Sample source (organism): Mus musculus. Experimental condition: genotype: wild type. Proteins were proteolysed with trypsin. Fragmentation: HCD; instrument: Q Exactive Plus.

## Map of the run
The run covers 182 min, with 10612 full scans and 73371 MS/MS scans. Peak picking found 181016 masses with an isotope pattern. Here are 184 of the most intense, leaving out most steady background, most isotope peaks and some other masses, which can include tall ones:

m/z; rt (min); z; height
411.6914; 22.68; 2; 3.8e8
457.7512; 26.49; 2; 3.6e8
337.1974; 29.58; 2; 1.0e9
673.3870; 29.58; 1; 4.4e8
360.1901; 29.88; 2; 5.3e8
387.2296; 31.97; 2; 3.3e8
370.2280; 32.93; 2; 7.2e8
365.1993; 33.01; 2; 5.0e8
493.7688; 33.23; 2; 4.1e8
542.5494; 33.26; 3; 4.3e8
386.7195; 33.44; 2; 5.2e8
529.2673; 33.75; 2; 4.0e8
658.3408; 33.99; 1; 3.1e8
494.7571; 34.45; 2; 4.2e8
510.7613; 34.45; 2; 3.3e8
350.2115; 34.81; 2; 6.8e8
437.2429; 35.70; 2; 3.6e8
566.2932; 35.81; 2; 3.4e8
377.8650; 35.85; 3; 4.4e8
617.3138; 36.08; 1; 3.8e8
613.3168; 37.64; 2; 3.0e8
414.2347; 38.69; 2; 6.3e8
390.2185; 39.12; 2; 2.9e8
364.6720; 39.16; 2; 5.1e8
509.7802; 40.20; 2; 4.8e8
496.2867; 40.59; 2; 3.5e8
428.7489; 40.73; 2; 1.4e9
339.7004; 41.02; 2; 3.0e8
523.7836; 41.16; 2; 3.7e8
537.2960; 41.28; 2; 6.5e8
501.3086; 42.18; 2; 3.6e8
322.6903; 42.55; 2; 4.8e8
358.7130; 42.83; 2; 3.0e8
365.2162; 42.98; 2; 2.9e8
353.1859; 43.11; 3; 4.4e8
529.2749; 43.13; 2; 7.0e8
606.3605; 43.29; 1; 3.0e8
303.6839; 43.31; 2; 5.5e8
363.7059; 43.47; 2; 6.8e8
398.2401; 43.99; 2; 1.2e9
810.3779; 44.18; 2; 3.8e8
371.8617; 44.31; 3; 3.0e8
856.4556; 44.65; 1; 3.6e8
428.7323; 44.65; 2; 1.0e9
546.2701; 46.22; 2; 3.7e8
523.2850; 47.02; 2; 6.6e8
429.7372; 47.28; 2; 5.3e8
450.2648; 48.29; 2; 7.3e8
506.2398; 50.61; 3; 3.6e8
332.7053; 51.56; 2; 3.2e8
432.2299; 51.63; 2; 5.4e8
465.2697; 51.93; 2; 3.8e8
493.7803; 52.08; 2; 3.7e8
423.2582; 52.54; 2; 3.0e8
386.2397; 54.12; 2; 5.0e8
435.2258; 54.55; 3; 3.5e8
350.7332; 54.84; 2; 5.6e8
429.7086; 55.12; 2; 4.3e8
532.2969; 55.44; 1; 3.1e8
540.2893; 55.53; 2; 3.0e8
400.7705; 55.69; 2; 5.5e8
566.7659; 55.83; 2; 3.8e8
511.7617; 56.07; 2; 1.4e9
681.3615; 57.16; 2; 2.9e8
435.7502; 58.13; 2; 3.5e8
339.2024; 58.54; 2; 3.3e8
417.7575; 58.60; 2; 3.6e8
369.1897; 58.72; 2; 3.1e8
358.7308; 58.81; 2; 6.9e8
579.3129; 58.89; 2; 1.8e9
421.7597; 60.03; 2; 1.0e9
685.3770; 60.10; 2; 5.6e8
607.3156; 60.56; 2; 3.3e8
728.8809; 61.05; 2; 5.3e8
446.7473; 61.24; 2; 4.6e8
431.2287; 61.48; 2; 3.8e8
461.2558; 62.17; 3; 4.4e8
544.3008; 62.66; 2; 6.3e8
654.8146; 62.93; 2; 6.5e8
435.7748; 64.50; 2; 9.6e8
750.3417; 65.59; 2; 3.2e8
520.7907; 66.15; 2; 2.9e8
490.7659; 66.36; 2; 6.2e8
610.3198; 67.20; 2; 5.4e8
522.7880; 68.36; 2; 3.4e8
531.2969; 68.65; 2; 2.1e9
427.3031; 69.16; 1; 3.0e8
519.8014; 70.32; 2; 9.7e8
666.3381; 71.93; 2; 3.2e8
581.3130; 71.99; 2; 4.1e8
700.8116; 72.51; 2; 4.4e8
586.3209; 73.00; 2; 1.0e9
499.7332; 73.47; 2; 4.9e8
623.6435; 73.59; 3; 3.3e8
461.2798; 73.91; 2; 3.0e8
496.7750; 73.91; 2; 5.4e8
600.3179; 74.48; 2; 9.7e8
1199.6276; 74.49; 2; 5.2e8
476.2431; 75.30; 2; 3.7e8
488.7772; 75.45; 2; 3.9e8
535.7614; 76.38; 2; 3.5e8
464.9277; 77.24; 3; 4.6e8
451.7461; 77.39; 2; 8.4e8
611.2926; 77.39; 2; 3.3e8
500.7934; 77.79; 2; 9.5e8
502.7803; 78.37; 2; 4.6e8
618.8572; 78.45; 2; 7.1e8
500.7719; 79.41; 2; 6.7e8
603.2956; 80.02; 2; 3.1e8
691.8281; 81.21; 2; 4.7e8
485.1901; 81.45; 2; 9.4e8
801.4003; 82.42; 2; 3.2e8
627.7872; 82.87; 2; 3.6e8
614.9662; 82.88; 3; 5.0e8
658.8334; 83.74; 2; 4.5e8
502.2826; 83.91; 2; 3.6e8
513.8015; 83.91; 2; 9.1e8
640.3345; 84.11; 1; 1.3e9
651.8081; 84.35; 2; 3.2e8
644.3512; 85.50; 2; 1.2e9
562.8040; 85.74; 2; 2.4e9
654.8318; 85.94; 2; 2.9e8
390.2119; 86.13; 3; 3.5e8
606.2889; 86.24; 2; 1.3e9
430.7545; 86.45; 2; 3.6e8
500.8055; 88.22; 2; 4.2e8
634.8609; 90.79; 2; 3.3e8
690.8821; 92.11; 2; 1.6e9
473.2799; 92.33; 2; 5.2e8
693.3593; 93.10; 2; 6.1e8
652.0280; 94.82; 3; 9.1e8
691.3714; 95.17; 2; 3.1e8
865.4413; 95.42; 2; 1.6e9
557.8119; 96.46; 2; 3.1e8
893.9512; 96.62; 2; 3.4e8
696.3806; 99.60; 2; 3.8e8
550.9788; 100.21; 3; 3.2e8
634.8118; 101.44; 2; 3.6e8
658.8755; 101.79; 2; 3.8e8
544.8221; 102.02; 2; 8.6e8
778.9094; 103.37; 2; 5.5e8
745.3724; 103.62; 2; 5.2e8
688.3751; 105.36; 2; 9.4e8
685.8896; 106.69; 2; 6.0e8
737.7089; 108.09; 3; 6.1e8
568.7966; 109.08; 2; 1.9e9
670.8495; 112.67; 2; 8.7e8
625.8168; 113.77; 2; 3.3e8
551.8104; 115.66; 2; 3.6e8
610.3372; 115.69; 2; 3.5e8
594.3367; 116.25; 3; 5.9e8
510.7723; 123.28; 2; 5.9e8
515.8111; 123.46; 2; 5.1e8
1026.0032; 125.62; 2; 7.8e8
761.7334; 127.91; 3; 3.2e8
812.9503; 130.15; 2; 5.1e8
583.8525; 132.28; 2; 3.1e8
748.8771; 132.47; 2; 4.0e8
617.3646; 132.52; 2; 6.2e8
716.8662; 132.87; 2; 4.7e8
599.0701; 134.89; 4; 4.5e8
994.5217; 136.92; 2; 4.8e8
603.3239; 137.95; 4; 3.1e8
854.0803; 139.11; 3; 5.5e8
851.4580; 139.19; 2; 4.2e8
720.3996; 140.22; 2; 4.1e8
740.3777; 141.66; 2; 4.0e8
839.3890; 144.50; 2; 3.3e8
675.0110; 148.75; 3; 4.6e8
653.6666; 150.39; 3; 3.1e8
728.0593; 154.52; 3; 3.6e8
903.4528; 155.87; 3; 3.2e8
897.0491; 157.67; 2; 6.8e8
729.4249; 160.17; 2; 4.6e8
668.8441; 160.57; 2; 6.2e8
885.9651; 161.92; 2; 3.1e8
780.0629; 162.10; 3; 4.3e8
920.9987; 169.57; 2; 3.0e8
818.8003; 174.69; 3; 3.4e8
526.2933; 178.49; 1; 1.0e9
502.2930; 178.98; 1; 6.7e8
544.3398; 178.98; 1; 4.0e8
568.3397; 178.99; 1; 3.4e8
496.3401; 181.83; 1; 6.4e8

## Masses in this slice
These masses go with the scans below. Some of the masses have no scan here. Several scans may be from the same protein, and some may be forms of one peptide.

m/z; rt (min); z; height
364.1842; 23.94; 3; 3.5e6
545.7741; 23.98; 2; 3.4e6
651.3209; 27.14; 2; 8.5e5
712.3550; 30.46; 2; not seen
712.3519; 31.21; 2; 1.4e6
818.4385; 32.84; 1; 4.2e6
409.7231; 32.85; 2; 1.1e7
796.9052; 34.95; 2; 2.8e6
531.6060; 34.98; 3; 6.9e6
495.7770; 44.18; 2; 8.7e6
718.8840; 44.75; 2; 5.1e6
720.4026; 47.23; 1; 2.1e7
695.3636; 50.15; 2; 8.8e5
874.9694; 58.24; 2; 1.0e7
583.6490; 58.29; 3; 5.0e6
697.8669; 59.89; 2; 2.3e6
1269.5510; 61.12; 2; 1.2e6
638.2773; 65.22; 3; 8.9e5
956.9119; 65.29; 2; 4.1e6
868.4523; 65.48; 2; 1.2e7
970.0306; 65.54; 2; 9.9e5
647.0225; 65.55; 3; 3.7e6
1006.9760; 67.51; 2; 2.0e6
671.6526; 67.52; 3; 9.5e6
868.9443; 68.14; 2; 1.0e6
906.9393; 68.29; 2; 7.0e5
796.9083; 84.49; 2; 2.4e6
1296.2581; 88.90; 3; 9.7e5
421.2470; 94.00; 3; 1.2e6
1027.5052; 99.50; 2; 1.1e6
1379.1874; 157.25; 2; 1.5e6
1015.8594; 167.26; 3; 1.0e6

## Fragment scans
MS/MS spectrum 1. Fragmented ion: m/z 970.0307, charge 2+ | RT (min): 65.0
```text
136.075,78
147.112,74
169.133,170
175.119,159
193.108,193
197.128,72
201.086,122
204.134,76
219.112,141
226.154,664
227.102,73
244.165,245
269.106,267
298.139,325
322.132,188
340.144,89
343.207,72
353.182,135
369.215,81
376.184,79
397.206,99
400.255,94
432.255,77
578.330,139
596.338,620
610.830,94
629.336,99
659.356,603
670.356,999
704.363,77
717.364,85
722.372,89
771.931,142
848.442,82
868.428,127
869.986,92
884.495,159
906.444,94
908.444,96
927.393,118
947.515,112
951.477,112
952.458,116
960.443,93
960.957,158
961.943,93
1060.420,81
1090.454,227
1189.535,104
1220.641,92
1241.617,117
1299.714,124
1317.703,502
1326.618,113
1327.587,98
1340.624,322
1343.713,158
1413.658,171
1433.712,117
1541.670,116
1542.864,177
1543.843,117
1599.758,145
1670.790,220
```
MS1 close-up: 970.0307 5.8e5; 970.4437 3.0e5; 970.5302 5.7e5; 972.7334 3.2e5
Putative IDs:
  AEPVPKPPPETTVPPGTPK (probable, 90%)
Source protein: Protein bassoon (Bsn, O88737)
Peak labels: y1 = 147.11, b2 = 201.09, y2-H2O = 226.15, y2 = 244.17, b3 = 298.14, PPGT internal = 353.18, a4 = 369.22, b4 = 397.21, y6-H2O = 578.33, y6 = 596.34, y12++ = 610.83, y13++ = 659.36, y15++ = 771.93, b17++ = 848.44, y17++ = 869.99, y12 = 1220.64, y13 = 1317.70, b13 = 1343.71, y15 = 1542.86

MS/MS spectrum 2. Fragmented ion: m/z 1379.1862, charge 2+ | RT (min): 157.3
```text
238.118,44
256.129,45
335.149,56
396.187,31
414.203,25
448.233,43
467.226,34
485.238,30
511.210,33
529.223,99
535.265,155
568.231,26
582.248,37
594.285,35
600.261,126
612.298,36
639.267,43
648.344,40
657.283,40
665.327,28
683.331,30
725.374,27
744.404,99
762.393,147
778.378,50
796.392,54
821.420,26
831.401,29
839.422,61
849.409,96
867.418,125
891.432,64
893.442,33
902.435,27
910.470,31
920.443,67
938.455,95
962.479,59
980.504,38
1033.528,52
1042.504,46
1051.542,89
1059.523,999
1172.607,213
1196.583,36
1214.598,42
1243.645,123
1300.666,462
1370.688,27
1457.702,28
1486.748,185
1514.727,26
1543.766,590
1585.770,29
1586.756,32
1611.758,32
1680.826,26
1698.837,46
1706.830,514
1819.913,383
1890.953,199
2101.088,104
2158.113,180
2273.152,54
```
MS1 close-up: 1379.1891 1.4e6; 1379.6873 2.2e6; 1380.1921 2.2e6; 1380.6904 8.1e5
Putative IDs:
  APSAGTDGPLALYGWGALPAENISLC(+57.02)R (secure, 99%)
Source protein: Protein bassoon (Bsn, O88737)
Peak labels: b3-H2O = 238.12, b3 = 256.13, y2 = 335.15, y3 = 448.23, b6-H2O = 467.23, b6 = 485.24, PSAGTD internal = 529.22, y4 = 535.27, b7-H2O = 582.25, b7 = 600.26, PAENIS internal = 612.30, b8-H2O = 639.27, y5 = 648.34, b8 = 657.28, y6 = 762.39, a10 = 839.42, b10-H2O = 849.41, b10 = 867.42, y7 = 891.43, b11-H2O = 920.44, b11 = 938.46, y8 = 962.48, b12-H2O = 1033.53, y9-NH3 = 1042.50, b12 = 1051.54, y9 = 1059.52, y10 = 1172.61, b13-H2O = 1196.58, b13 = 1214.60, y11 = 1243.65, y12 = 1300.67, b15 = 1457.70, y13 = 1486.75, b16 = 1514.73, y14 = 1543.77, b17 = 1585.77, b18-H2O = 1680.83, b18 = 1698.84, y15 = 1706.83, y16 = 1819.91, y17 = 1890.95, y19 = 2101.09, y20 = 2158.11, y21 = 2273.15

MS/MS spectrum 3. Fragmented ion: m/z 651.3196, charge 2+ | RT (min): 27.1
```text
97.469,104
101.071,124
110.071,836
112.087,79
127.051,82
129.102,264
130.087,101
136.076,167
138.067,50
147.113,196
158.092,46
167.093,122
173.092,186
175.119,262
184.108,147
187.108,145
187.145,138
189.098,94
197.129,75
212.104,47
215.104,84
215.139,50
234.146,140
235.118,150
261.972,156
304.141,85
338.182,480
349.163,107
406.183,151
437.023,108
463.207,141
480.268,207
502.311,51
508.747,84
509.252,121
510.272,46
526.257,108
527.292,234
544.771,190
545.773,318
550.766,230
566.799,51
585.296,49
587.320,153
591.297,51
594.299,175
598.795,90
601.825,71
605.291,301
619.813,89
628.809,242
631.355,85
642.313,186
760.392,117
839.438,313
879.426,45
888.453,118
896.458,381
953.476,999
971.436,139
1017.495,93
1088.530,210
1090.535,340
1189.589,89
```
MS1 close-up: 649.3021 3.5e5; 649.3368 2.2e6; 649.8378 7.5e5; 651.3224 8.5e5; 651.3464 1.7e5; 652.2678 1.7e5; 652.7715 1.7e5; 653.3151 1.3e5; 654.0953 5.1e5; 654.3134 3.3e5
Putative IDs:
  (+57.02)-GPHGGPSQPTGPR (probable, 85%)
  another sequence or form (outside chance, 15%)
Source protein: Protein bassoon (Bsn, O88737)
Peak labels: immonium Q = 101.07, immonium H = 110.07, immonium R-NH3 = 112.09, y1-NH3 = 158.09, y1 = 175.12, a2 = 184.11, b2 = 212.10, PH internal = 235.12, b3 = 349.16, b4 = 406.18, b5 = 463.21, y5-NH3 = 510.27, y5 = 527.29, y11++ = 545.77, y12-H2O++ = 585.30, y12++ = 594.30, precursor-H2O++ = 642.31, y8 = 839.44, y9-NH3 = 879.43, y9 = 896.46, y10 = 953.48, y11 = 1090.54

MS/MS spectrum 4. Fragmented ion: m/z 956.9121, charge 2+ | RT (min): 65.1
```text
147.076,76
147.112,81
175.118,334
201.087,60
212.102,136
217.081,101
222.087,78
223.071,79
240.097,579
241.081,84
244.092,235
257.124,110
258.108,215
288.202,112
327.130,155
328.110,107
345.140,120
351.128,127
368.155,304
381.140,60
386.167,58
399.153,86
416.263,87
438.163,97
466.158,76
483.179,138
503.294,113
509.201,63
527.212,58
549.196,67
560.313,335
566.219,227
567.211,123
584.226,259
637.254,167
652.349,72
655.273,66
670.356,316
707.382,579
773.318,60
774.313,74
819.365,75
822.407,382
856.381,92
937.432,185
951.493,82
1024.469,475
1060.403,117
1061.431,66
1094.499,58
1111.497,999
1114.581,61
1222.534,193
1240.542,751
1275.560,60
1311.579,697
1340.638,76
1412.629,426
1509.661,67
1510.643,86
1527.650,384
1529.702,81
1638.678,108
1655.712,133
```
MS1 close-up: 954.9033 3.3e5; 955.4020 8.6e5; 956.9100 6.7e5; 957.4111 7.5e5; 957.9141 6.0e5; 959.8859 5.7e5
Putative IDs:
  EQQDTAESSDDFGSQLR (secure, 99%)
Source protein: Protein bassoon (Bsn, O88737)
Peak labels: y1 = 175.12, AE internal = 201.09, DT internal = 217.08, b2-H2O = 240.10, b2-NH3 = 241.08, QD internal = 244.09, QQ internal = 257.12, b2 = 258.11, y2 = 288.20, QDT-H2O internal = 327.13, QDT internal = 345.14, b3-H2O = 368.16, b3 = 386.17, y3 = 416.26, b4-H2O = 483.18, y4 = 503.29, y5 = 560.31, b5-H2O = 584.23, b6-H2O = 655.27, y6 = 707.38, y7 = 822.41, y8 = 937.43, y9 = 1024.47, y10 = 1111.50, y11-H2O = 1222.53, y11 = 1240.54, y12 = 1311.58, y13 = 1412.63, y14-NH3 = 1510.64, y14 = 1527.65, y15-NH3 = 1638.68, y15 = 1655.71

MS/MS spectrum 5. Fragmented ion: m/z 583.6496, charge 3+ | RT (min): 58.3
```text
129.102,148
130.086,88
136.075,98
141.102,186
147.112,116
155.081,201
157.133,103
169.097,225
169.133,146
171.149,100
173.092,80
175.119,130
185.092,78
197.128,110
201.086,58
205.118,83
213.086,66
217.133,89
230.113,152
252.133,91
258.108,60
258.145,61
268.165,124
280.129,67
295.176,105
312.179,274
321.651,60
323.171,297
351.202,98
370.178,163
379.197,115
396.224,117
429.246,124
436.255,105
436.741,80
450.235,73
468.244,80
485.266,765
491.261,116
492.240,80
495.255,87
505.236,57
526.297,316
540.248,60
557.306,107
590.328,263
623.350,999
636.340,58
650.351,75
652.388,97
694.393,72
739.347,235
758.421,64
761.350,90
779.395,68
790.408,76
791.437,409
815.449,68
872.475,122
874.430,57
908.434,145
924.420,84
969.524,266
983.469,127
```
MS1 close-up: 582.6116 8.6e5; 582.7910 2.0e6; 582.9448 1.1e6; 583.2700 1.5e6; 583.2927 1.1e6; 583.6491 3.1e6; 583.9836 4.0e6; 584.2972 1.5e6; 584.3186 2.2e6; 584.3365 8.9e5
Putative IDs:
  EAPVAPAPGPAPAPPPGQK (secure, 99%)
Source protein: Protein bassoon (Bsn, O88737)
Peak labels: y1-H2O = 129.10, y1-NH3 = 130.09, y1 = 147.11, a2 = 173.09, b2 = 201.09, PGP internal = 252.13, y2-NH3 = 258.15, APV internal = 268.17, b3-H2O = 280.13, y6++ = 312.18, PAPG internal = 323.17, b4-H2O = 379.20, y8++ = 396.22, y4 = 429.25, PVAPA internal = 436.26, b5-H2O = 450.24, b5 = 468.24, PAPGPA internal = 491.26, y5 = 526.30, y12++ = 557.31, y6 = 623.35, b7 = 636.34, y7 = 694.39, b9 = 790.41, y8 = 791.44

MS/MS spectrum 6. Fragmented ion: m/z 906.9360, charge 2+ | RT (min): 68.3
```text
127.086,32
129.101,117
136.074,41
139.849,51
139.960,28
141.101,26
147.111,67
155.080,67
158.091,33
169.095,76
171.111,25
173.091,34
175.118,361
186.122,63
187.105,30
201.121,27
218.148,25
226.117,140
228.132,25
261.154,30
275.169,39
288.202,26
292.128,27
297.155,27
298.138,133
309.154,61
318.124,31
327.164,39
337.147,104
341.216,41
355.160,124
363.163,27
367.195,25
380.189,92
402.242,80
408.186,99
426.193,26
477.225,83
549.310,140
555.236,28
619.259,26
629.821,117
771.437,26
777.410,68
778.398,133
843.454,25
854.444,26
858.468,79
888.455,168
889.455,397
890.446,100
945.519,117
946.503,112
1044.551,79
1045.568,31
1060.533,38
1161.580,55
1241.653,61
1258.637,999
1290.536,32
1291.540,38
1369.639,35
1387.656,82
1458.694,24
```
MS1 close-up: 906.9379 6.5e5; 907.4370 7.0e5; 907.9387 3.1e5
Putative IDs:
  EAGPAEPTDSSGALQGGLR (secure, 99%)
Source protein: Protein bassoon (Bsn, O88737)
Peak labels: GP-CO internal = 127.09, PA-CO internal = 141.10, GP internal = 155.08, y1-NH3 = 158.09, PA internal = 169.10, GL internal = 171.11, a2 = 173.09, y1 = 175.12, AGP internal = 226.12, GGL internal = 228.13, y2 = 288.20, AGPA internal = 297.16, PAE internal = 298.14, a4 = 327.16, b4-H2O = 337.15, b4 = 355.16, y4 = 402.24, b5-H2O = 408.19, b5 = 426.19, b6 = 555.24, y13++ = 629.82, y8 = 771.44, y16++ = 778.40, y9 = 858.47, y10 = 945.52, y11 = 1060.53, y12 = 1161.58, y13 = 1258.64, y14 = 1387.66, y15 = 1458.69

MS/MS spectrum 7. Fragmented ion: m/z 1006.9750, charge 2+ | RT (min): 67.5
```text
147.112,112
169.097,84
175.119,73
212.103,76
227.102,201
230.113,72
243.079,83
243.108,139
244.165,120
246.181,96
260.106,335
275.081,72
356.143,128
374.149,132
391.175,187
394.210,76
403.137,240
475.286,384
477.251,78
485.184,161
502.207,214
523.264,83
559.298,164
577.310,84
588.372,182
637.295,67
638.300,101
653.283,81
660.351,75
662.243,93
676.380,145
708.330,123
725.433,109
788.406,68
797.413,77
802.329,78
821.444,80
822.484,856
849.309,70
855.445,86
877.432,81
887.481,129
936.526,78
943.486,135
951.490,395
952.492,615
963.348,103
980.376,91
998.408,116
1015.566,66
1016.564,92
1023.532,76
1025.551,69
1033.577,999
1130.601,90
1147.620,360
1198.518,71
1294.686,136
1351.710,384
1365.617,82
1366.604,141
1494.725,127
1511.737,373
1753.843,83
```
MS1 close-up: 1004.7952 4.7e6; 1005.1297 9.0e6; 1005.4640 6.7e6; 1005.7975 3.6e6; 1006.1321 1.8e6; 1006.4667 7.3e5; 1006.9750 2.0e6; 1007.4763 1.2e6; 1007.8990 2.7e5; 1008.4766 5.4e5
Putative IDs:
  VC(+57.02)NQC(+57.02)GFNPNPHLTQVK (secure, 99%)
Source protein: Protein bassoon (Bsn, O88737)
Peak labels: y1 = 147.11, NP internal = 212.10, TQ internal = 230.11, NQ internal = 243.11, y2 = 246.18, b2 = 260.11, C(+57.02)N internal = 275.08, b3 = 374.15, C(+57.02)NQ internal = 403.14, y4 = 475.29, b4-NH3 = 485.18, b4 = 502.21, PNPHL internal = 559.30, PHLTQ internal = 577.31, y5 = 588.37, b5 = 662.24, PHLTQV internal = 676.38, y6 = 725.43, y7 = 822.48, b7-NH3 = 849.31, y15++ = 877.43, y8 = 936.53, b8-NH3 = 963.35, b8 = 980.38, y9-H2O = 1015.57, y9 = 1033.58, y10-NH3 = 1130.60, y10 = 1147.62, y11 = 1294.69, y12 = 1351.71, y13-NH3 = 1494.73, y13 = 1511.74, y15 = 1753.84

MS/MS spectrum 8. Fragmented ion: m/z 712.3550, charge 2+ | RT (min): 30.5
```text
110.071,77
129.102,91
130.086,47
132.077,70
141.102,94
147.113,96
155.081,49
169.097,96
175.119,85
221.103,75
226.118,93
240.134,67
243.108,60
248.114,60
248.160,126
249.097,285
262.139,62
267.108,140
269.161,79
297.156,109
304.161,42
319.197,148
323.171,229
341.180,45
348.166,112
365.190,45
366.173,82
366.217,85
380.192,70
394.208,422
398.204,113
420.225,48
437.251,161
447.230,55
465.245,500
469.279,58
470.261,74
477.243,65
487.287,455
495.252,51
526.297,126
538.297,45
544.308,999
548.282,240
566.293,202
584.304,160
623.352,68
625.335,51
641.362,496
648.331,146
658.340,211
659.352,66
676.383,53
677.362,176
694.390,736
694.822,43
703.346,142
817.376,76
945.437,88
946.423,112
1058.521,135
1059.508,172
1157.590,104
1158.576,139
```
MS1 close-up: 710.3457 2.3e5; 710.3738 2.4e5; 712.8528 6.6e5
Putative IDs:
  QHVLQQQQEER at M+1 (uncertain, 40%)
  QHVLQ(+0.98)QQQEER (outside chance, 20%)
  Q(+0.98)HVLQQQQEER (outside chance, 10%)
  another sequence or form (outside chance, 30%)
Source protein: Protein bassoon (Bsn, O88737), if the peptide is right
Peak labels for the first candidate: immonium H = 110.07, y1 = 175.12, b2-H2O = 248.11, b2-NH3 = 249.10, y2 = 304.16, b3-NH3 = 348.17, b3 = 365.19, precursor-NH3++ = 703.35, y6 = 817.38, y7 = 945.44, y8 = 1058.52, y9 = 1157.59

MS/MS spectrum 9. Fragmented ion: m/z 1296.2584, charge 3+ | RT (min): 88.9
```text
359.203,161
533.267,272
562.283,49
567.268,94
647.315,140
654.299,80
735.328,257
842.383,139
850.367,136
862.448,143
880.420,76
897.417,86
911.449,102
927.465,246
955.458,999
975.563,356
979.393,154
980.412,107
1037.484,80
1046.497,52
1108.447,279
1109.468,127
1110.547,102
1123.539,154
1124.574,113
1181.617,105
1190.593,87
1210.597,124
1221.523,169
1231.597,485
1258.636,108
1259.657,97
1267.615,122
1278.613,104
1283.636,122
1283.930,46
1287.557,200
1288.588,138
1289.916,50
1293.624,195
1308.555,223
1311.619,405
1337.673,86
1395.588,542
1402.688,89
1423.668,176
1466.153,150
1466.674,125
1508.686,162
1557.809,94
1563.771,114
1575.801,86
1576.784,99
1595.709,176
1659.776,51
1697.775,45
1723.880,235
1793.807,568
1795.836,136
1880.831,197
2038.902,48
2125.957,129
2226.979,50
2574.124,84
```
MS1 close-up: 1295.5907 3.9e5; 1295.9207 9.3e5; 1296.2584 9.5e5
Putative IDs:
  SRGEHSSTLPASTPSYTSGTSPTSLSSLEEDSDSSPSR at M+2 (secure, 99%)
Source protein: Protein bassoon (Bsn, O88737)
Peak labels: y3 = 359.20, y5 = 533.27, b11++ = 562.28, b5 = 567.27, b13-H2O++ = 647.32, b6 = 654.30, y7 = 735.33, b8 = 842.38, y8 = 850.37, b17++ = 880.42, y17++ = 897.42, a9 = 927.47, b9 = 955.46, y9 = 979.39, b21-H2O++ = 1037.48, b21++ = 1046.50, y10 = 1108.45, b11 = 1123.54, b12 = 1210.60, y11 = 1221.52, a13 = 1283.64, y25++ = 1287.56, precursor-NH3+++ = 1289.92, b13-H2O = 1293.62, y12 = 1308.56, b13 = 1311.62, y13 = 1395.59, y14 = 1508.69, y15 = 1595.71, y33++ = 1659.78, y17 = 1793.81, y18 = 1880.83, y20 = 2038.90, y21 = 2125.96, y22 = 2226.98, y25 = 2574.12

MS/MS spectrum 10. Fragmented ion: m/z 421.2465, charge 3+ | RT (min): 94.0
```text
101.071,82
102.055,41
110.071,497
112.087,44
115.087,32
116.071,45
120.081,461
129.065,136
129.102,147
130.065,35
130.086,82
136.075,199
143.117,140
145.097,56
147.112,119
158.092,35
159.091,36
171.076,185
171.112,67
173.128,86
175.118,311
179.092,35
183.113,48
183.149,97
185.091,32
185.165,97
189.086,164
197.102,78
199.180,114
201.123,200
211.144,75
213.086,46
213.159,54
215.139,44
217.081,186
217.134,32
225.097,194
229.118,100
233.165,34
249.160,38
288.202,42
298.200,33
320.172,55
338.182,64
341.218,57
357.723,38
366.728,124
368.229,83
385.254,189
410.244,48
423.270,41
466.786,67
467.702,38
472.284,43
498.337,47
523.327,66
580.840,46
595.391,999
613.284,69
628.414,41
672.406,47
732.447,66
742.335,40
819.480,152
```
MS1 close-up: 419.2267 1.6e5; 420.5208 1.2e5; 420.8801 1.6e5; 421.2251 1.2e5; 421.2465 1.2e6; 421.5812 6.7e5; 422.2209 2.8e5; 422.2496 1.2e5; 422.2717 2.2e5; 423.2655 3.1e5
Putative IDs:
  TDLLSHPLPLR (secure, 99%)
Source protein: Protein bassoon (Bsn, O88737)
Peak labels: immonium H = 110.07, immonium R-NH3 = 112.09, y1-NH3 = 158.09, LS-CO internal = 173.13, y1 = 175.12, LS-H2O internal = 183.11, PL-CO internal = 183.15, a2 = 189.09, SH-CO internal = 197.10, LS internal = 201.12, PL internal = 211.14, b2 = 217.08, SH internal = 225.10, DL internal = 229.12, y2 = 288.20, y5++ = 298.20, LSH-H2O internal = 320.17, LSH internal = 338.18, y6++ = 366.73, y3-NH3 = 368.23, y3 = 385.25, y7++ = 410.24, y8++ = 466.79, y4 = 498.34, y9++ = 523.33, y10++ = 580.84, y5 = 595.39, y6 = 732.45, y7 = 819.48

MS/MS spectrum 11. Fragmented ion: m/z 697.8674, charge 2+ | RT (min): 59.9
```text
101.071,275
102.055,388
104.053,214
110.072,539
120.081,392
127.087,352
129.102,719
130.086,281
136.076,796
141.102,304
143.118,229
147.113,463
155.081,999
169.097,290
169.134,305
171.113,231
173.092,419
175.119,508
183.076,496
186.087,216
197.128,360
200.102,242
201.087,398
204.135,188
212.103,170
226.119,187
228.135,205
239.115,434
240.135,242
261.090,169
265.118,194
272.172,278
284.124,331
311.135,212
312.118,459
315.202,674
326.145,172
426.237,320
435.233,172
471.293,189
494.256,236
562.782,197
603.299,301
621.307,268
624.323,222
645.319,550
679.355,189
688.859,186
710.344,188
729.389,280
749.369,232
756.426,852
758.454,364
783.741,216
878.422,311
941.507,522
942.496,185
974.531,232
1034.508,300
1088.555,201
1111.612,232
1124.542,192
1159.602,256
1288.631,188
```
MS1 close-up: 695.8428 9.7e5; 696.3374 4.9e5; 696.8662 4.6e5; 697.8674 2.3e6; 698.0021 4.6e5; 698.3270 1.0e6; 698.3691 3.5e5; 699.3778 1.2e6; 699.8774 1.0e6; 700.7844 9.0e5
Putative IDs:
  GPQ(+0.98)GLGQPSGSLPAK (probable, 85%)
  another sequence or form (outside chance, 15%)
Source protein: Protein bassoon (Bsn, O88737)
Peak labels: immonium Q = 101.07, a2 = 127.09, y1-H2O = 129.10, y1-NH3 = 130.09, y1 = 147.11, b2 = 155.08, GLG internal = 228.14, b3 = 284.12, y3 = 315.20, precursor-H2O++ = 688.86, y8 = 756.43, y10 = 941.51, y12 = 1111.61

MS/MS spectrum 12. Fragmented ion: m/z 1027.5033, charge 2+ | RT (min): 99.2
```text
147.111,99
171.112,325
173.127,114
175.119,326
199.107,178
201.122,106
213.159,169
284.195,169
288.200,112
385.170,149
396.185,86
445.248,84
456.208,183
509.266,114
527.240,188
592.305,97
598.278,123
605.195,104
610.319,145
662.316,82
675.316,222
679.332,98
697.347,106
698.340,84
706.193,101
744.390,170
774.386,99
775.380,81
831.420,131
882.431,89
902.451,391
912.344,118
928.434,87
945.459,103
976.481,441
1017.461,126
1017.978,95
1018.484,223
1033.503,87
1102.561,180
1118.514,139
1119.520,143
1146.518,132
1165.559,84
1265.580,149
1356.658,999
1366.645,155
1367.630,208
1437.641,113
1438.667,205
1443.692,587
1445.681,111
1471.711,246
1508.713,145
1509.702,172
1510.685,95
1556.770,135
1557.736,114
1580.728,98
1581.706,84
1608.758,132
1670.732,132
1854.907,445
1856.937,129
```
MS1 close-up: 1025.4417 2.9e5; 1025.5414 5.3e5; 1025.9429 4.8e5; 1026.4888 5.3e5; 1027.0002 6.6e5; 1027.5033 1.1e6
Putative IDs:
  TPPSNLSPIEDASPTEELR at M+1 (probable, 90%)
Source protein: Protein bassoon (Bsn, O88737) (or a close relative)
Peak labels: a2 = 171.11, LS-CO internal = 173.13, y1 = 175.12, b2 = 199.11, LS internal = 201.12, y2 = 288.20, PPSN internal = 396.19, PPSNL internal = 509.27, b6-H2O = 592.31, b6 = 610.32, b7-H2O = 679.33, b7 = 697.35, y6 = 744.39, y7 = 831.42, y8 = 902.45, y18++ = 976.48, precursor-NH3++ = 1018.48, y10 = 1146.52, y12 = 1356.66, y13 = 1443.69, y14 = 1556.77, y17 = 1854.91

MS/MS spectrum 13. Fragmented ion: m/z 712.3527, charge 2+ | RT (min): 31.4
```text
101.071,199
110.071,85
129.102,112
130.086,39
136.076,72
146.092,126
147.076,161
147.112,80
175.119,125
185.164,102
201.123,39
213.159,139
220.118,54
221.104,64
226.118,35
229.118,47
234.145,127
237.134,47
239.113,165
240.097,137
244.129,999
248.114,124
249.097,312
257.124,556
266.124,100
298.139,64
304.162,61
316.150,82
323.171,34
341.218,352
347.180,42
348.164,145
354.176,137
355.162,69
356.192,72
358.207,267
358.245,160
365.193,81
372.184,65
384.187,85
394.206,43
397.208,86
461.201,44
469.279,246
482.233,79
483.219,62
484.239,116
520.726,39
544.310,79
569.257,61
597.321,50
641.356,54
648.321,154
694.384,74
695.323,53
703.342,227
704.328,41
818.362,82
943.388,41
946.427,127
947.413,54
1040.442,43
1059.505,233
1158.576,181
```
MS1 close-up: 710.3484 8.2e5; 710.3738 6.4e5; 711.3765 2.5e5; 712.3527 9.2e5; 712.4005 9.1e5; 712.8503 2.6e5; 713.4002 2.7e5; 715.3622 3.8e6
Putative IDs:
  QHVLQQQ(+0.98)QEER (outside chance, 35%)
  QHVLQQ(+0.98)QQEER (outside chance, 35%)
  QHVLQQQQ(+0.98)EER (outside chance, 25%)
The fragments leave the site open.
Source protein: Protein bassoon (Bsn, O88737)
Peak labels for the first candidate: a1 = 101.07, immonium H = 110.07, y1 = 175.12, b2-H2O = 248.11, b2-NH3 = 249.10, b2 = 266.12, y2 = 304.16, VLQ internal = 341.22, b3-H2O = 347.18, b3-NH3 = 348.16, b3 = 365.19, VLQQ internal = 469.28, y10++ = 648.32, precursor-H2O++ = 703.34, y6 = 818.36, y7 = 946.43, y8 = 1059.51, y9 = 1158.58

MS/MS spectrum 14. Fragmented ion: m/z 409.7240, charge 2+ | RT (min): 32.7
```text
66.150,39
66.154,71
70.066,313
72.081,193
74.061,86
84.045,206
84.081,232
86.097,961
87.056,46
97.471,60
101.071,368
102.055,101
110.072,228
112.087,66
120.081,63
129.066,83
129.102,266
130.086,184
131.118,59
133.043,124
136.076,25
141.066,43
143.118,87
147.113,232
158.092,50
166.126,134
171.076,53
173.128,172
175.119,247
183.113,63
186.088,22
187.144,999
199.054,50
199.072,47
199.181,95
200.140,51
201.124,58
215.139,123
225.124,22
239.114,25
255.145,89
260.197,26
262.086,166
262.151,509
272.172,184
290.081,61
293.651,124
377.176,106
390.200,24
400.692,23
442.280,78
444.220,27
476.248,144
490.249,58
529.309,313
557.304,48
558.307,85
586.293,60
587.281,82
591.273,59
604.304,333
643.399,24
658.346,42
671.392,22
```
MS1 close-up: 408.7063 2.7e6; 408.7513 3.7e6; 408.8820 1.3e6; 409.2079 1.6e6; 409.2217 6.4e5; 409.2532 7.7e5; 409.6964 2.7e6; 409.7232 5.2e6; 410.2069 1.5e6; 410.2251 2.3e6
Putative IDs:
  TLQVDSR (secure, 99%)
Source protein: Protein bassoon (Bsn, O88737)
Peak labels: immonium V = 72.08, a1 = 74.06, immonium Q-NH3 = 84.05, immonium L/I = 86.10, immonium Q = 101.07, immonium R-NH3 = 112.09, y1-NH3 = 158.09, y1 = 175.12, a2 = 187.14, b2 = 215.14, y2 = 262.15, y5-H2O++ = 293.65, y3 = 377.18, y4 = 476.25, y5-H2O = 586.29, y5-NH3 = 587.28, y5 = 604.30

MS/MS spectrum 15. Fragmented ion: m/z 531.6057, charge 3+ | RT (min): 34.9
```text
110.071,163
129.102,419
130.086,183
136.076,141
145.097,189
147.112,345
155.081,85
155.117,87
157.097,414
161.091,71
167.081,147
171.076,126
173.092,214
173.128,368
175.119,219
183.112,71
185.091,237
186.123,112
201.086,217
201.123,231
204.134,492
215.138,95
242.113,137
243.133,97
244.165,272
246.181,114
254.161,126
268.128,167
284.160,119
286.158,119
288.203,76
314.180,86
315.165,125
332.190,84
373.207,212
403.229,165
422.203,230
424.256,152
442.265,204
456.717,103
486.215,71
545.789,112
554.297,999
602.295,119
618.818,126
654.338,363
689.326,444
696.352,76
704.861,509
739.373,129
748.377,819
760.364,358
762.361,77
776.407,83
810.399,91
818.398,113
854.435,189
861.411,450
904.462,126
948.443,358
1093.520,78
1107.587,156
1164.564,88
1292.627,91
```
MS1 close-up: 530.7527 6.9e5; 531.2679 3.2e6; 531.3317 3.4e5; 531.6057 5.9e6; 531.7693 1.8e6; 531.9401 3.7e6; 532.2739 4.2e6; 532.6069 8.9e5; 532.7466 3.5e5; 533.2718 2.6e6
Putative IDs:
  PSTAEPRPPAGEAQGK (secure, 99%)
Source protein: Protein bassoon (Bsn, O88737)
Peak labels: y1-H2O = 129.10, y1-NH3 = 130.09, TA-CO internal = 145.10, y1 = 147.11, TA-H2O internal = 155.08, a2 = 157.10, b2-H2O = 167.08, TA internal = 173.09, b2 = 185.09, y2-H2O = 186.12, AE internal = 201.09, y2 = 204.13, PR internal = 254.16, b3-H2O = 268.13, y3-H2O = 314.18, y3-NH3 = 315.17, y3 = 332.19, y4 = 403.23, b5 = 486.22, y11-NH3++ = 545.79, y11++ = 554.30, y12++ = 618.82, y13++ = 654.34, y14-NH3++ = 696.35, y14++ = 704.86, b7 = 739.37, y15++ = 748.38, y9 = 854.44, y11 = 1107.59

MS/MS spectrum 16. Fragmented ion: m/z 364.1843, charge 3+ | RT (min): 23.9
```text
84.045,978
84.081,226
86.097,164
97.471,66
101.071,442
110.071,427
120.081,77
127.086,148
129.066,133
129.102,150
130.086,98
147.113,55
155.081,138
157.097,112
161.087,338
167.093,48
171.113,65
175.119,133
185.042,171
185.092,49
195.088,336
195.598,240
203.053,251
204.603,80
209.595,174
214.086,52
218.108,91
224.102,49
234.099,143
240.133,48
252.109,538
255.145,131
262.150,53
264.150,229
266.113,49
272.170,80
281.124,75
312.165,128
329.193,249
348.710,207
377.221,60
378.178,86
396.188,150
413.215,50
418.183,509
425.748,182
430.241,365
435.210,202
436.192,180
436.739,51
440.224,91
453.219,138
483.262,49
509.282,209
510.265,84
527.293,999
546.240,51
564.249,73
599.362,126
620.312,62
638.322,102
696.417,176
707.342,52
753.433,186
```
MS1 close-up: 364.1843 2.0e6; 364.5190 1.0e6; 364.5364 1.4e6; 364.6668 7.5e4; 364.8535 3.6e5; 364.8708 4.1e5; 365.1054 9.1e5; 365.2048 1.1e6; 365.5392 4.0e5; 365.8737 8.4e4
Against scan 3, the neutral mass is about 211.09 Da lighter. Shared peaks include scan 3's y1 and y5. Shifted by that mass: scan 3's b4 to 195.09 (b2 here), b5 to 252.11 (b3 here).
Putative IDs:
  HGGPSQPTGPR (secure, 99%)
Source protein: Protein bassoon (Bsn, O88737)
Peak labels: immonium Q-NH3 = 84.05, immonium Q = 101.07, immonium H = 110.07, GP-CO internal = 127.09, GP internal = 155.08, PS-CO internal = 157.10, a2 = 167.09, y1 = 175.12, PS internal = 185.09, b2 = 195.09, b5-H2O++ = 209.60, b3-H2O = 234.10, b3 = 252.11, y2-NH3 = 255.15, y5++ = 264.15, y2 = 272.17, y3-NH3 = 312.17, y3 = 329.19, y4-NH3 = 413.22, b5-H2O = 418.18, y4 = 430.24, b5 = 436.19, y9-NH3++ = 440.22, y5-H2O = 509.28, y5-NH3 = 510.27, y5 = 527.29, b6-H2O = 546.24, b6 = 564.25, y6-NH3 = 638.32

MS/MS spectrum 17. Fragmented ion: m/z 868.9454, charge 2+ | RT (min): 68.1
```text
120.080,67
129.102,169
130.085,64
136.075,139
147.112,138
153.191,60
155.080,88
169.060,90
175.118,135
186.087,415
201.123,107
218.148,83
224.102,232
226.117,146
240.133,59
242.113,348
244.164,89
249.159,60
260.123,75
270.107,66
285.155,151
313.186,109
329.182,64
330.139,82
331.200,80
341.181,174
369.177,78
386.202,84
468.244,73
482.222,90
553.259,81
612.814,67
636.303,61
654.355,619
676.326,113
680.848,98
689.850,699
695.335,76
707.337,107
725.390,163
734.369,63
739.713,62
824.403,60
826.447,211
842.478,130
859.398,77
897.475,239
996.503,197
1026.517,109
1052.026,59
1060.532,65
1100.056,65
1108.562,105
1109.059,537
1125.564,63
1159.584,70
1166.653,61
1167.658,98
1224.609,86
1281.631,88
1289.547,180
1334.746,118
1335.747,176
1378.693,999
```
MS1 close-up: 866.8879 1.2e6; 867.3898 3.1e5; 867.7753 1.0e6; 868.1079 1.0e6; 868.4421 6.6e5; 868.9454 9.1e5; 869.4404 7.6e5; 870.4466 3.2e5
Putative IDs:
  ATSVPGPTQ(+0.98)ATAPPEVGR (secure, 99%)
Source protein: Protein bassoon (Bsn, O88737)
Peak labels: b2-H2O = 155.08, y1 = 175.12, b3-H2O = 242.11, b3 = 260.12, b4-H2O = 341.18, PGPTQ(+0.98) internal = 482.22, PGPTQ(+0.98)A internal = 553.26, y12++ = 612.81, y6 = 654.36, y14-H2O++ = 680.85, y14++ = 689.85, y7 = 725.39, y8 = 826.45, y9 = 897.48, y10 = 1026.52, y12 = 1224.61, y13 = 1281.63, y14 = 1378.69

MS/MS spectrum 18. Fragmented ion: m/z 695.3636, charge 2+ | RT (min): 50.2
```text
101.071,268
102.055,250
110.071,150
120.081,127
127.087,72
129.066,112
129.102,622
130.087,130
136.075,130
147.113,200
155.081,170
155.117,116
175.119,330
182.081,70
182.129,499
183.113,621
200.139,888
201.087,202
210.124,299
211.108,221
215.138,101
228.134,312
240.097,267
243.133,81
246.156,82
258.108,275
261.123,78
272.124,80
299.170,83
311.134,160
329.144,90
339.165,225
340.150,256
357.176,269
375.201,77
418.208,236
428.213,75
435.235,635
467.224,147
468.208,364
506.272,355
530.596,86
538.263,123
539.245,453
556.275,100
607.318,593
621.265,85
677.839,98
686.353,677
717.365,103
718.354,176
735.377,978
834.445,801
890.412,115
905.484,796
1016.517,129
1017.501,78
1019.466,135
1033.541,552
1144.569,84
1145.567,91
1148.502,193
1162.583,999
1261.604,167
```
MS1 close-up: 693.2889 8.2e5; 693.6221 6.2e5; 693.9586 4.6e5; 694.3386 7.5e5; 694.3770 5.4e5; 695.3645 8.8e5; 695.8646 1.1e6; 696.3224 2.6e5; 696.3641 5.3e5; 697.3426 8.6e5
Putative IDs:
  QVEQAVQTAPYR (probable, 90%)
Source protein: Protein bassoon (Bsn, O88737)
Peak labels: a1 = 101.07, immonium E = 102.06, immonium Y = 136.08, y1 = 175.12, a2 = 200.14, b2-H2O = 210.12, b2-NH3 = 211.11, b2 = 228.13, EQ-H2O internal = 240.10, EQ internal = 258.11, PY internal = 261.12, QAV internal = 299.17, EQA-H2O internal = 311.13, EQA internal = 329.14, b3-H2O = 339.17, b3-NH3 = 340.15, b3 = 357.18, y3-NH3 = 418.21, VEQA internal = 428.21, y3 = 435.24, b4-H2O = 467.22, b4-NH3 = 468.21, y4 = 506.27, b5-H2O = 538.26, b5-NH3 = 539.25, b5 = 556.28, y5 = 607.32, precursor-H2O++ = 686.35, y6-H2O = 717.37, y6-NH3 = 718.35, y6 = 735.38, y7 = 834.45, y8 = 905.48, y9-NH3 = 1016.52, y9 = 1033.54, y10-H2O = 1144.57, y10-NH3 = 1145.57, y10 = 1162.58

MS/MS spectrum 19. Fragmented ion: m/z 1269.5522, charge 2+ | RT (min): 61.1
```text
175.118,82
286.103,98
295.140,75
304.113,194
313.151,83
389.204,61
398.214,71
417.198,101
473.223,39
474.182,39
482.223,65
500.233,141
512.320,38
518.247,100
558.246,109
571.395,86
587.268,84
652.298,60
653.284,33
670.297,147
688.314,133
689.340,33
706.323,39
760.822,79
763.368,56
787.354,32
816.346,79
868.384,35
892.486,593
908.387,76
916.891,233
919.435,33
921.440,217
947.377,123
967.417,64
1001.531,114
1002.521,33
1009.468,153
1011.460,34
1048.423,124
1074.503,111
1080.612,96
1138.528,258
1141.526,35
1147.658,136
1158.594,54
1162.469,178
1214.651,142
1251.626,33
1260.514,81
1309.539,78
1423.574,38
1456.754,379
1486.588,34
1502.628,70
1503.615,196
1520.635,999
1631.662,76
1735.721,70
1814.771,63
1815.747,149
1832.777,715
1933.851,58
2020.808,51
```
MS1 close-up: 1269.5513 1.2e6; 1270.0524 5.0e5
Putative IDs:
  TSDLTSTPSQPNFNTC(+57.02)TQC(+57.02)HNK (secure, 99%)
Source protein: Protein bassoon (Bsn, O88737)
Peak labels: b3-H2O = 286.10, PSQ-H2O internal = 295.14, b3 = 304.11, PSQ internal = 313.15, a4 = 389.20, y3 = 398.21, b4 = 417.20, b5-H2O = 500.23, b5 = 518.25, y4 = 558.25, b6-H2O = 587.27, b7-H2O = 688.31, b7 = 706.32, y12++ = 760.82, y6 = 787.35, y13-NH3++ = 816.35, y15-NH3++ = 908.39, y15++ = 916.89, y7 = 947.38, y16++ = 967.42, y8 = 1048.42, y9 = 1162.47, y10 = 1309.54, y11 = 1423.57, y12-H2O = 1502.63, y12-NH3 = 1503.62, y12 = 1520.64, y13-NH3 = 1631.66, y14 = 1735.72, y15-H2O = 1814.77, y15-NH3 = 1815.75, y15 = 1832.78, y16 = 1933.85

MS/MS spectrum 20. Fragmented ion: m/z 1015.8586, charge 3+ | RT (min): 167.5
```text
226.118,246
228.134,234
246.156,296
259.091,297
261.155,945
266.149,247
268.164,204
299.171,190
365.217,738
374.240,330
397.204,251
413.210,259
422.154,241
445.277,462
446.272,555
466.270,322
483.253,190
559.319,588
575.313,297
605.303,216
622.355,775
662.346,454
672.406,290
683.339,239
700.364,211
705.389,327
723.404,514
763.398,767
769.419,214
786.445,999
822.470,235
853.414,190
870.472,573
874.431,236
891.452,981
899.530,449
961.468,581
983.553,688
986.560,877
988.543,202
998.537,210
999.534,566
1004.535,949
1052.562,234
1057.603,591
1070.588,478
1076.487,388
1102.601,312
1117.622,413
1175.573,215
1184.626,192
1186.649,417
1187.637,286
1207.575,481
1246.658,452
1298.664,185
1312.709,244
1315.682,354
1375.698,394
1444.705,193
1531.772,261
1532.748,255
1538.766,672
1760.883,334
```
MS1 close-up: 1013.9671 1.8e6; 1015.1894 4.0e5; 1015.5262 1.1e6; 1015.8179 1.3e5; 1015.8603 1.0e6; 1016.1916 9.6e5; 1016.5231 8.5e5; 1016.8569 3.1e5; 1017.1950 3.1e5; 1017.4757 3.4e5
Putative IDs:
  ASQPVAESTPAGLGAAVYEEILQTSQ(+0.98)SIAR (probable, 90%)
Source protein: Protein bassoon (Bsn, O88737)
Peak labels: PAG internal = 226.12, GLG internal = 228.13, y2 = 246.16, PVA internal = 268.16, AGLG internal = 299.17, YEE internal = 422.15, y4 = 446.27, b5 = 483.25, y10++ = 559.32, y5 = 575.31, y6 = 662.35, b7 = 683.34, y7 = 763.40, b9-H2O = 853.41, y8-NH3 = 874.43, y8 = 891.45, y9 = 1004.54, y10 = 1117.62, y11 = 1246.66, y12 = 1375.70, y13 = 1538.77

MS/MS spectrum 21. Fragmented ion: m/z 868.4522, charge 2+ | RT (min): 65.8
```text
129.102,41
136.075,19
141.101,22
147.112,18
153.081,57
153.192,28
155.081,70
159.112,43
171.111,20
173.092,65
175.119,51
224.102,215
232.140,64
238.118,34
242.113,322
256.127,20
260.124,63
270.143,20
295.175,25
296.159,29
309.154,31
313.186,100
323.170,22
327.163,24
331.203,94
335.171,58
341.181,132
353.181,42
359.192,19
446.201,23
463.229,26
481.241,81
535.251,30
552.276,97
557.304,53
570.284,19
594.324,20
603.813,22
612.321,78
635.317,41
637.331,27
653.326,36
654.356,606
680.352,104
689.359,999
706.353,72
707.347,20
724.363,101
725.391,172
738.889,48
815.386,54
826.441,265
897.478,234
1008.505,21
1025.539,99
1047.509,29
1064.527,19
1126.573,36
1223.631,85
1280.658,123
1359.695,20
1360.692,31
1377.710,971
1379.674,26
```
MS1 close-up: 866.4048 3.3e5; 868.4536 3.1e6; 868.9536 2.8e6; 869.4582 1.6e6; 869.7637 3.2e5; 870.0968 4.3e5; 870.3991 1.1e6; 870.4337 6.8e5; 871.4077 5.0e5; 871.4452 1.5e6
Relative to scan 17, this peptide measures about 0.99 Da lighter. The peaks in common include scan 17's b3, y1, y6, y7, y8 and y9. Moved by the same mass, divided by the ion's charge: scan 17's y10 to 1025.54, y12 to 1223.63, y12++ to 612.32, y13 to 1280.66, y14 to 1377.71.
Putative IDs:
  ATSVPGPTQATAPPEVGR (secure, 99%)
Source protein: Protein bassoon (Bsn, O88737)
Peak labels: b2-H2O = 155.08, b2 = 173.09, y1 = 175.12, y2 = 232.14, GPT-H2O internal = 238.12, b3-H2O = 242.11, GPT internal = 256.13, b3 = 260.12, TAP internal = 270.14, PTQ-H2O internal = 309.15, PTQ internal = 327.16, b4-H2O = 341.18, PGPT internal = 353.18, b4 = 359.19, PGPTQ internal = 481.24, PGPTQA internal = 552.28, y5 = 557.30, PTQATA internal = 570.28, y12-NH3++ = 603.81, y12++ = 612.32, y6-NH3 = 637.33, y6 = 654.36, y14-H2O++ = 680.35, y14++ = 689.36, y7 = 725.39, y15++ = 738.89, y8 = 826.44, y9 = 897.48, y10-NH3 = 1008.51, y10 = 1025.54, b12-H2O = 1064.53, y11 = 1126.57, y12 = 1223.63, y13 = 1280.66, y14-H2O = 1359.70, y14-NH3 = 1360.69, y14 = 1377.71

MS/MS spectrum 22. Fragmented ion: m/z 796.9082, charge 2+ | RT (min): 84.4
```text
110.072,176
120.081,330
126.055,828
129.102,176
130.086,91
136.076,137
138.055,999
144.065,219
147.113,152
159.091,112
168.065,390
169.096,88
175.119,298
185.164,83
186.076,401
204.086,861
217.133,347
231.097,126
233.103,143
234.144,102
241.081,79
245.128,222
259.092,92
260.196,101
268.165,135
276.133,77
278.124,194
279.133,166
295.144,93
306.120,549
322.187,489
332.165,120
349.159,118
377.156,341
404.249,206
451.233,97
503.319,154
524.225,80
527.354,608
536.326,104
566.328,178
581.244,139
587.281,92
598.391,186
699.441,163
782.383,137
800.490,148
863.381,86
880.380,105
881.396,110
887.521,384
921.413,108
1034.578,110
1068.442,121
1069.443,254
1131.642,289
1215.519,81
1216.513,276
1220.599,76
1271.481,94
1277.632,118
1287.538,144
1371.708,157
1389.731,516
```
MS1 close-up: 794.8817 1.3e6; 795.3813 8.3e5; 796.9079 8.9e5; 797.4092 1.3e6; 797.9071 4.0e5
Putative IDs:
  EEPFSTTAPAVIK with O-linked sugar of composition HexNAc1 (+203.079 Da) (unlocalised) (probable, 90%)
Source protein: Protein bassoon (Bsn, O88737)
Peak labels: immonium F = 120.08, y1-H2O = 129.10, y1-NH3 = 130.09, HexNAc fragment = 138.06, HexNAc fragment = 144.07, y1 = 147.11, HexNAc-2H2O = 168.07, AP internal = 169.10, HexNAc-H2O = 186.08, HexNAc = 204.09, PF-CO internal = 217.13, a2 = 231.10, b2-H2O = 241.08, PF internal = 245.13, b2 = 259.09, y2 = 260.20, PAV internal = 268.17, y5 = 527.35, y11++ = 566.33, y6 = 598.39, y7 = 699.44, y8 = 800.49, b8 = 863.38, y9 = 887.52, y10 = 1034.58, y11 = 1131.64, Y0 = 1389.73

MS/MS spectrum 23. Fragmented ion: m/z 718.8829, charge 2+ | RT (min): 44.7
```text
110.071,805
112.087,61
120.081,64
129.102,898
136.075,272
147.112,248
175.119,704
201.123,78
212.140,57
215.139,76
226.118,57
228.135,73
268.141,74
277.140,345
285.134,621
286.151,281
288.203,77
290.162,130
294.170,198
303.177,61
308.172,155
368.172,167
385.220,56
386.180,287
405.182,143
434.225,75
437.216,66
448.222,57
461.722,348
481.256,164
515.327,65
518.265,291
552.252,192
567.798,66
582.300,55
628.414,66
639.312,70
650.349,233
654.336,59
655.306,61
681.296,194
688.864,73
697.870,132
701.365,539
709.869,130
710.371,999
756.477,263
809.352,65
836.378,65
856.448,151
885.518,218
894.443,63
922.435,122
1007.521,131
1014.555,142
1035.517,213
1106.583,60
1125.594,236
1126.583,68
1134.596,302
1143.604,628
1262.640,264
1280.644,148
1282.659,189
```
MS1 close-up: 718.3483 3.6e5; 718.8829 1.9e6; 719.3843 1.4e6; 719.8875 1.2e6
Putative IDs:
  HREEEQLLVQR (secure, 99%)
Source protein: Protein bassoon (Bsn, O88737)
Peak labels: immonium H = 110.07, immonium R-NH3 = 112.09, y1 = 175.12, VQ internal = 228.14, b2-NH3 = 277.14, y2-NH3 = 286.15, b2 = 294.17, y2 = 303.18, y3-NH3 = 385.22, b6++ = 405.18, b7++ = 461.72, y4 = 515.33, b8++ = 518.27, b4 = 552.25, b9++ = 567.80, y5 = 628.41, y10++ = 650.35, b5 = 681.30, precursor-H2O++ = 709.87, precursor-NH3++ = 710.37, y6 = 756.48, b6 = 809.35, y7 = 885.52, a7 = 894.44, b7 = 922.44, a8 = 1007.52, y8 = 1014.56, b8 = 1035.52, y9-H2O = 1125.59, y9-NH3 = 1126.58, b9 = 1134.60, y9 = 1143.60, b10 = 1262.64, y10-NH3 = 1282.66

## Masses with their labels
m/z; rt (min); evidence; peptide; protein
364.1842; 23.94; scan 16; HGGPSQPTGPR; Bsn
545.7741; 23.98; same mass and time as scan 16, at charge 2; HGGPSQPTGPR; Bsn
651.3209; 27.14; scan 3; (+57.02)-GPHGGPSQPTGPR; Bsn
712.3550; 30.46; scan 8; QHVLQQQQEER at M+1 (only a guess); Bsn, if the peptide is right
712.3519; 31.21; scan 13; QHVLQQQ(+0.98)QEER (site uncertain); Bsn
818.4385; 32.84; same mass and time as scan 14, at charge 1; TLQVDSR; Bsn
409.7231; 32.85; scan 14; TLQVDSR; Bsn
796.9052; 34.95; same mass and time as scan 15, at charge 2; PSTAEPRPPAGEAQGK; Bsn
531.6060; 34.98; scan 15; PSTAEPRPPAGEAQGK; Bsn
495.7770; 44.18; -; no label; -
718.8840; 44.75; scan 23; HREEEQLLVQR; Bsn
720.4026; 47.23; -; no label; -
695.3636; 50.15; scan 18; QVEQAVQTAPYR; Bsn
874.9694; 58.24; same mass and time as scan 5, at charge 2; EAPVAPAPGPAPAPPPGQK; Bsn
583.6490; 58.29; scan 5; EAPVAPAPGPAPAPPPGQK; Bsn
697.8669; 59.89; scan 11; GPQ(+0.98)GLGQPSGSLPAK; Bsn
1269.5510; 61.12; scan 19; TSDLTSTPSQPNFNTC(+57.02)TQC(+57.02)HNK; Bsn
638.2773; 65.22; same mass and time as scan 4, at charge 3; EQQDTAESSDDFGSQLR; Bsn
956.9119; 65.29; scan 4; EQQDTAESSDDFGSQLR; Bsn
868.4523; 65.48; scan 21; ATSVPGPTQATAPPEVGR; Bsn
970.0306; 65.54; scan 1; AEPVPKPPPETTVPPGTPK; Bsn
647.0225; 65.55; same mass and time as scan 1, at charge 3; AEPVPKPPPETTVPPGTPK; Bsn
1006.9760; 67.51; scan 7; VC(+57.02)NQC(+57.02)GFNPNPHLTQVK; Bsn
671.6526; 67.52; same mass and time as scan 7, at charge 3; VC(+57.02)NQC(+57.02)GFNPNPHLTQVK; Bsn
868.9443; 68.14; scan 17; ATSVPGPTQ(+0.98)ATAPPEVGR; Bsn
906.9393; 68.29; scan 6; EAGPAEPTDSSGALQGGLR; Bsn
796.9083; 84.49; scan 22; EEPFSTTAPAVIK with O-linked sugar of composition HexNAc1 (+203.079 Da) (unlocalised); Bsn
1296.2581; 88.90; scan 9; SRGEHSSTLPASTPSYTSGTSPTSLSSLEEDSDSSPSR at M+2; Bsn
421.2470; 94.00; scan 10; TDLLSHPLPLR; Bsn
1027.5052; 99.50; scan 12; TPPSNLSPIEDASPTEELR at M+1; Bsn (or a close relative)
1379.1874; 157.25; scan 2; APSAGTDGPLALYGWGALPAENISLC(+57.02)R; Bsn
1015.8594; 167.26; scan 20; ASQPVAESTPAGLGAAVYEEILQTSQ(+0.98)SIAR; Bsn

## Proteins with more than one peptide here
- Scans 1, 2, 3, 4, 5, 6, 7, 9, 10, 11, 12, 13, 14, 15, 16, 17, 18, 19, 20, 21, 22 and 23: 21 peptides of Protein bassoon (Bsn, O88737). These scans cover residues 125-131, 172-210, 282-299, 310-325, 556-570, 629-647, 810-826, 921-939, 985-1022, 1102-1120, 1220-1232, 1251-1280, 1621-1647, 1781-1792, 2054-2064, 2312-2343, 2412-2422 and 2432-2442 of its 3942 residues. 1 of the peptides could also come from a close relative. Scan 8 may belong here too.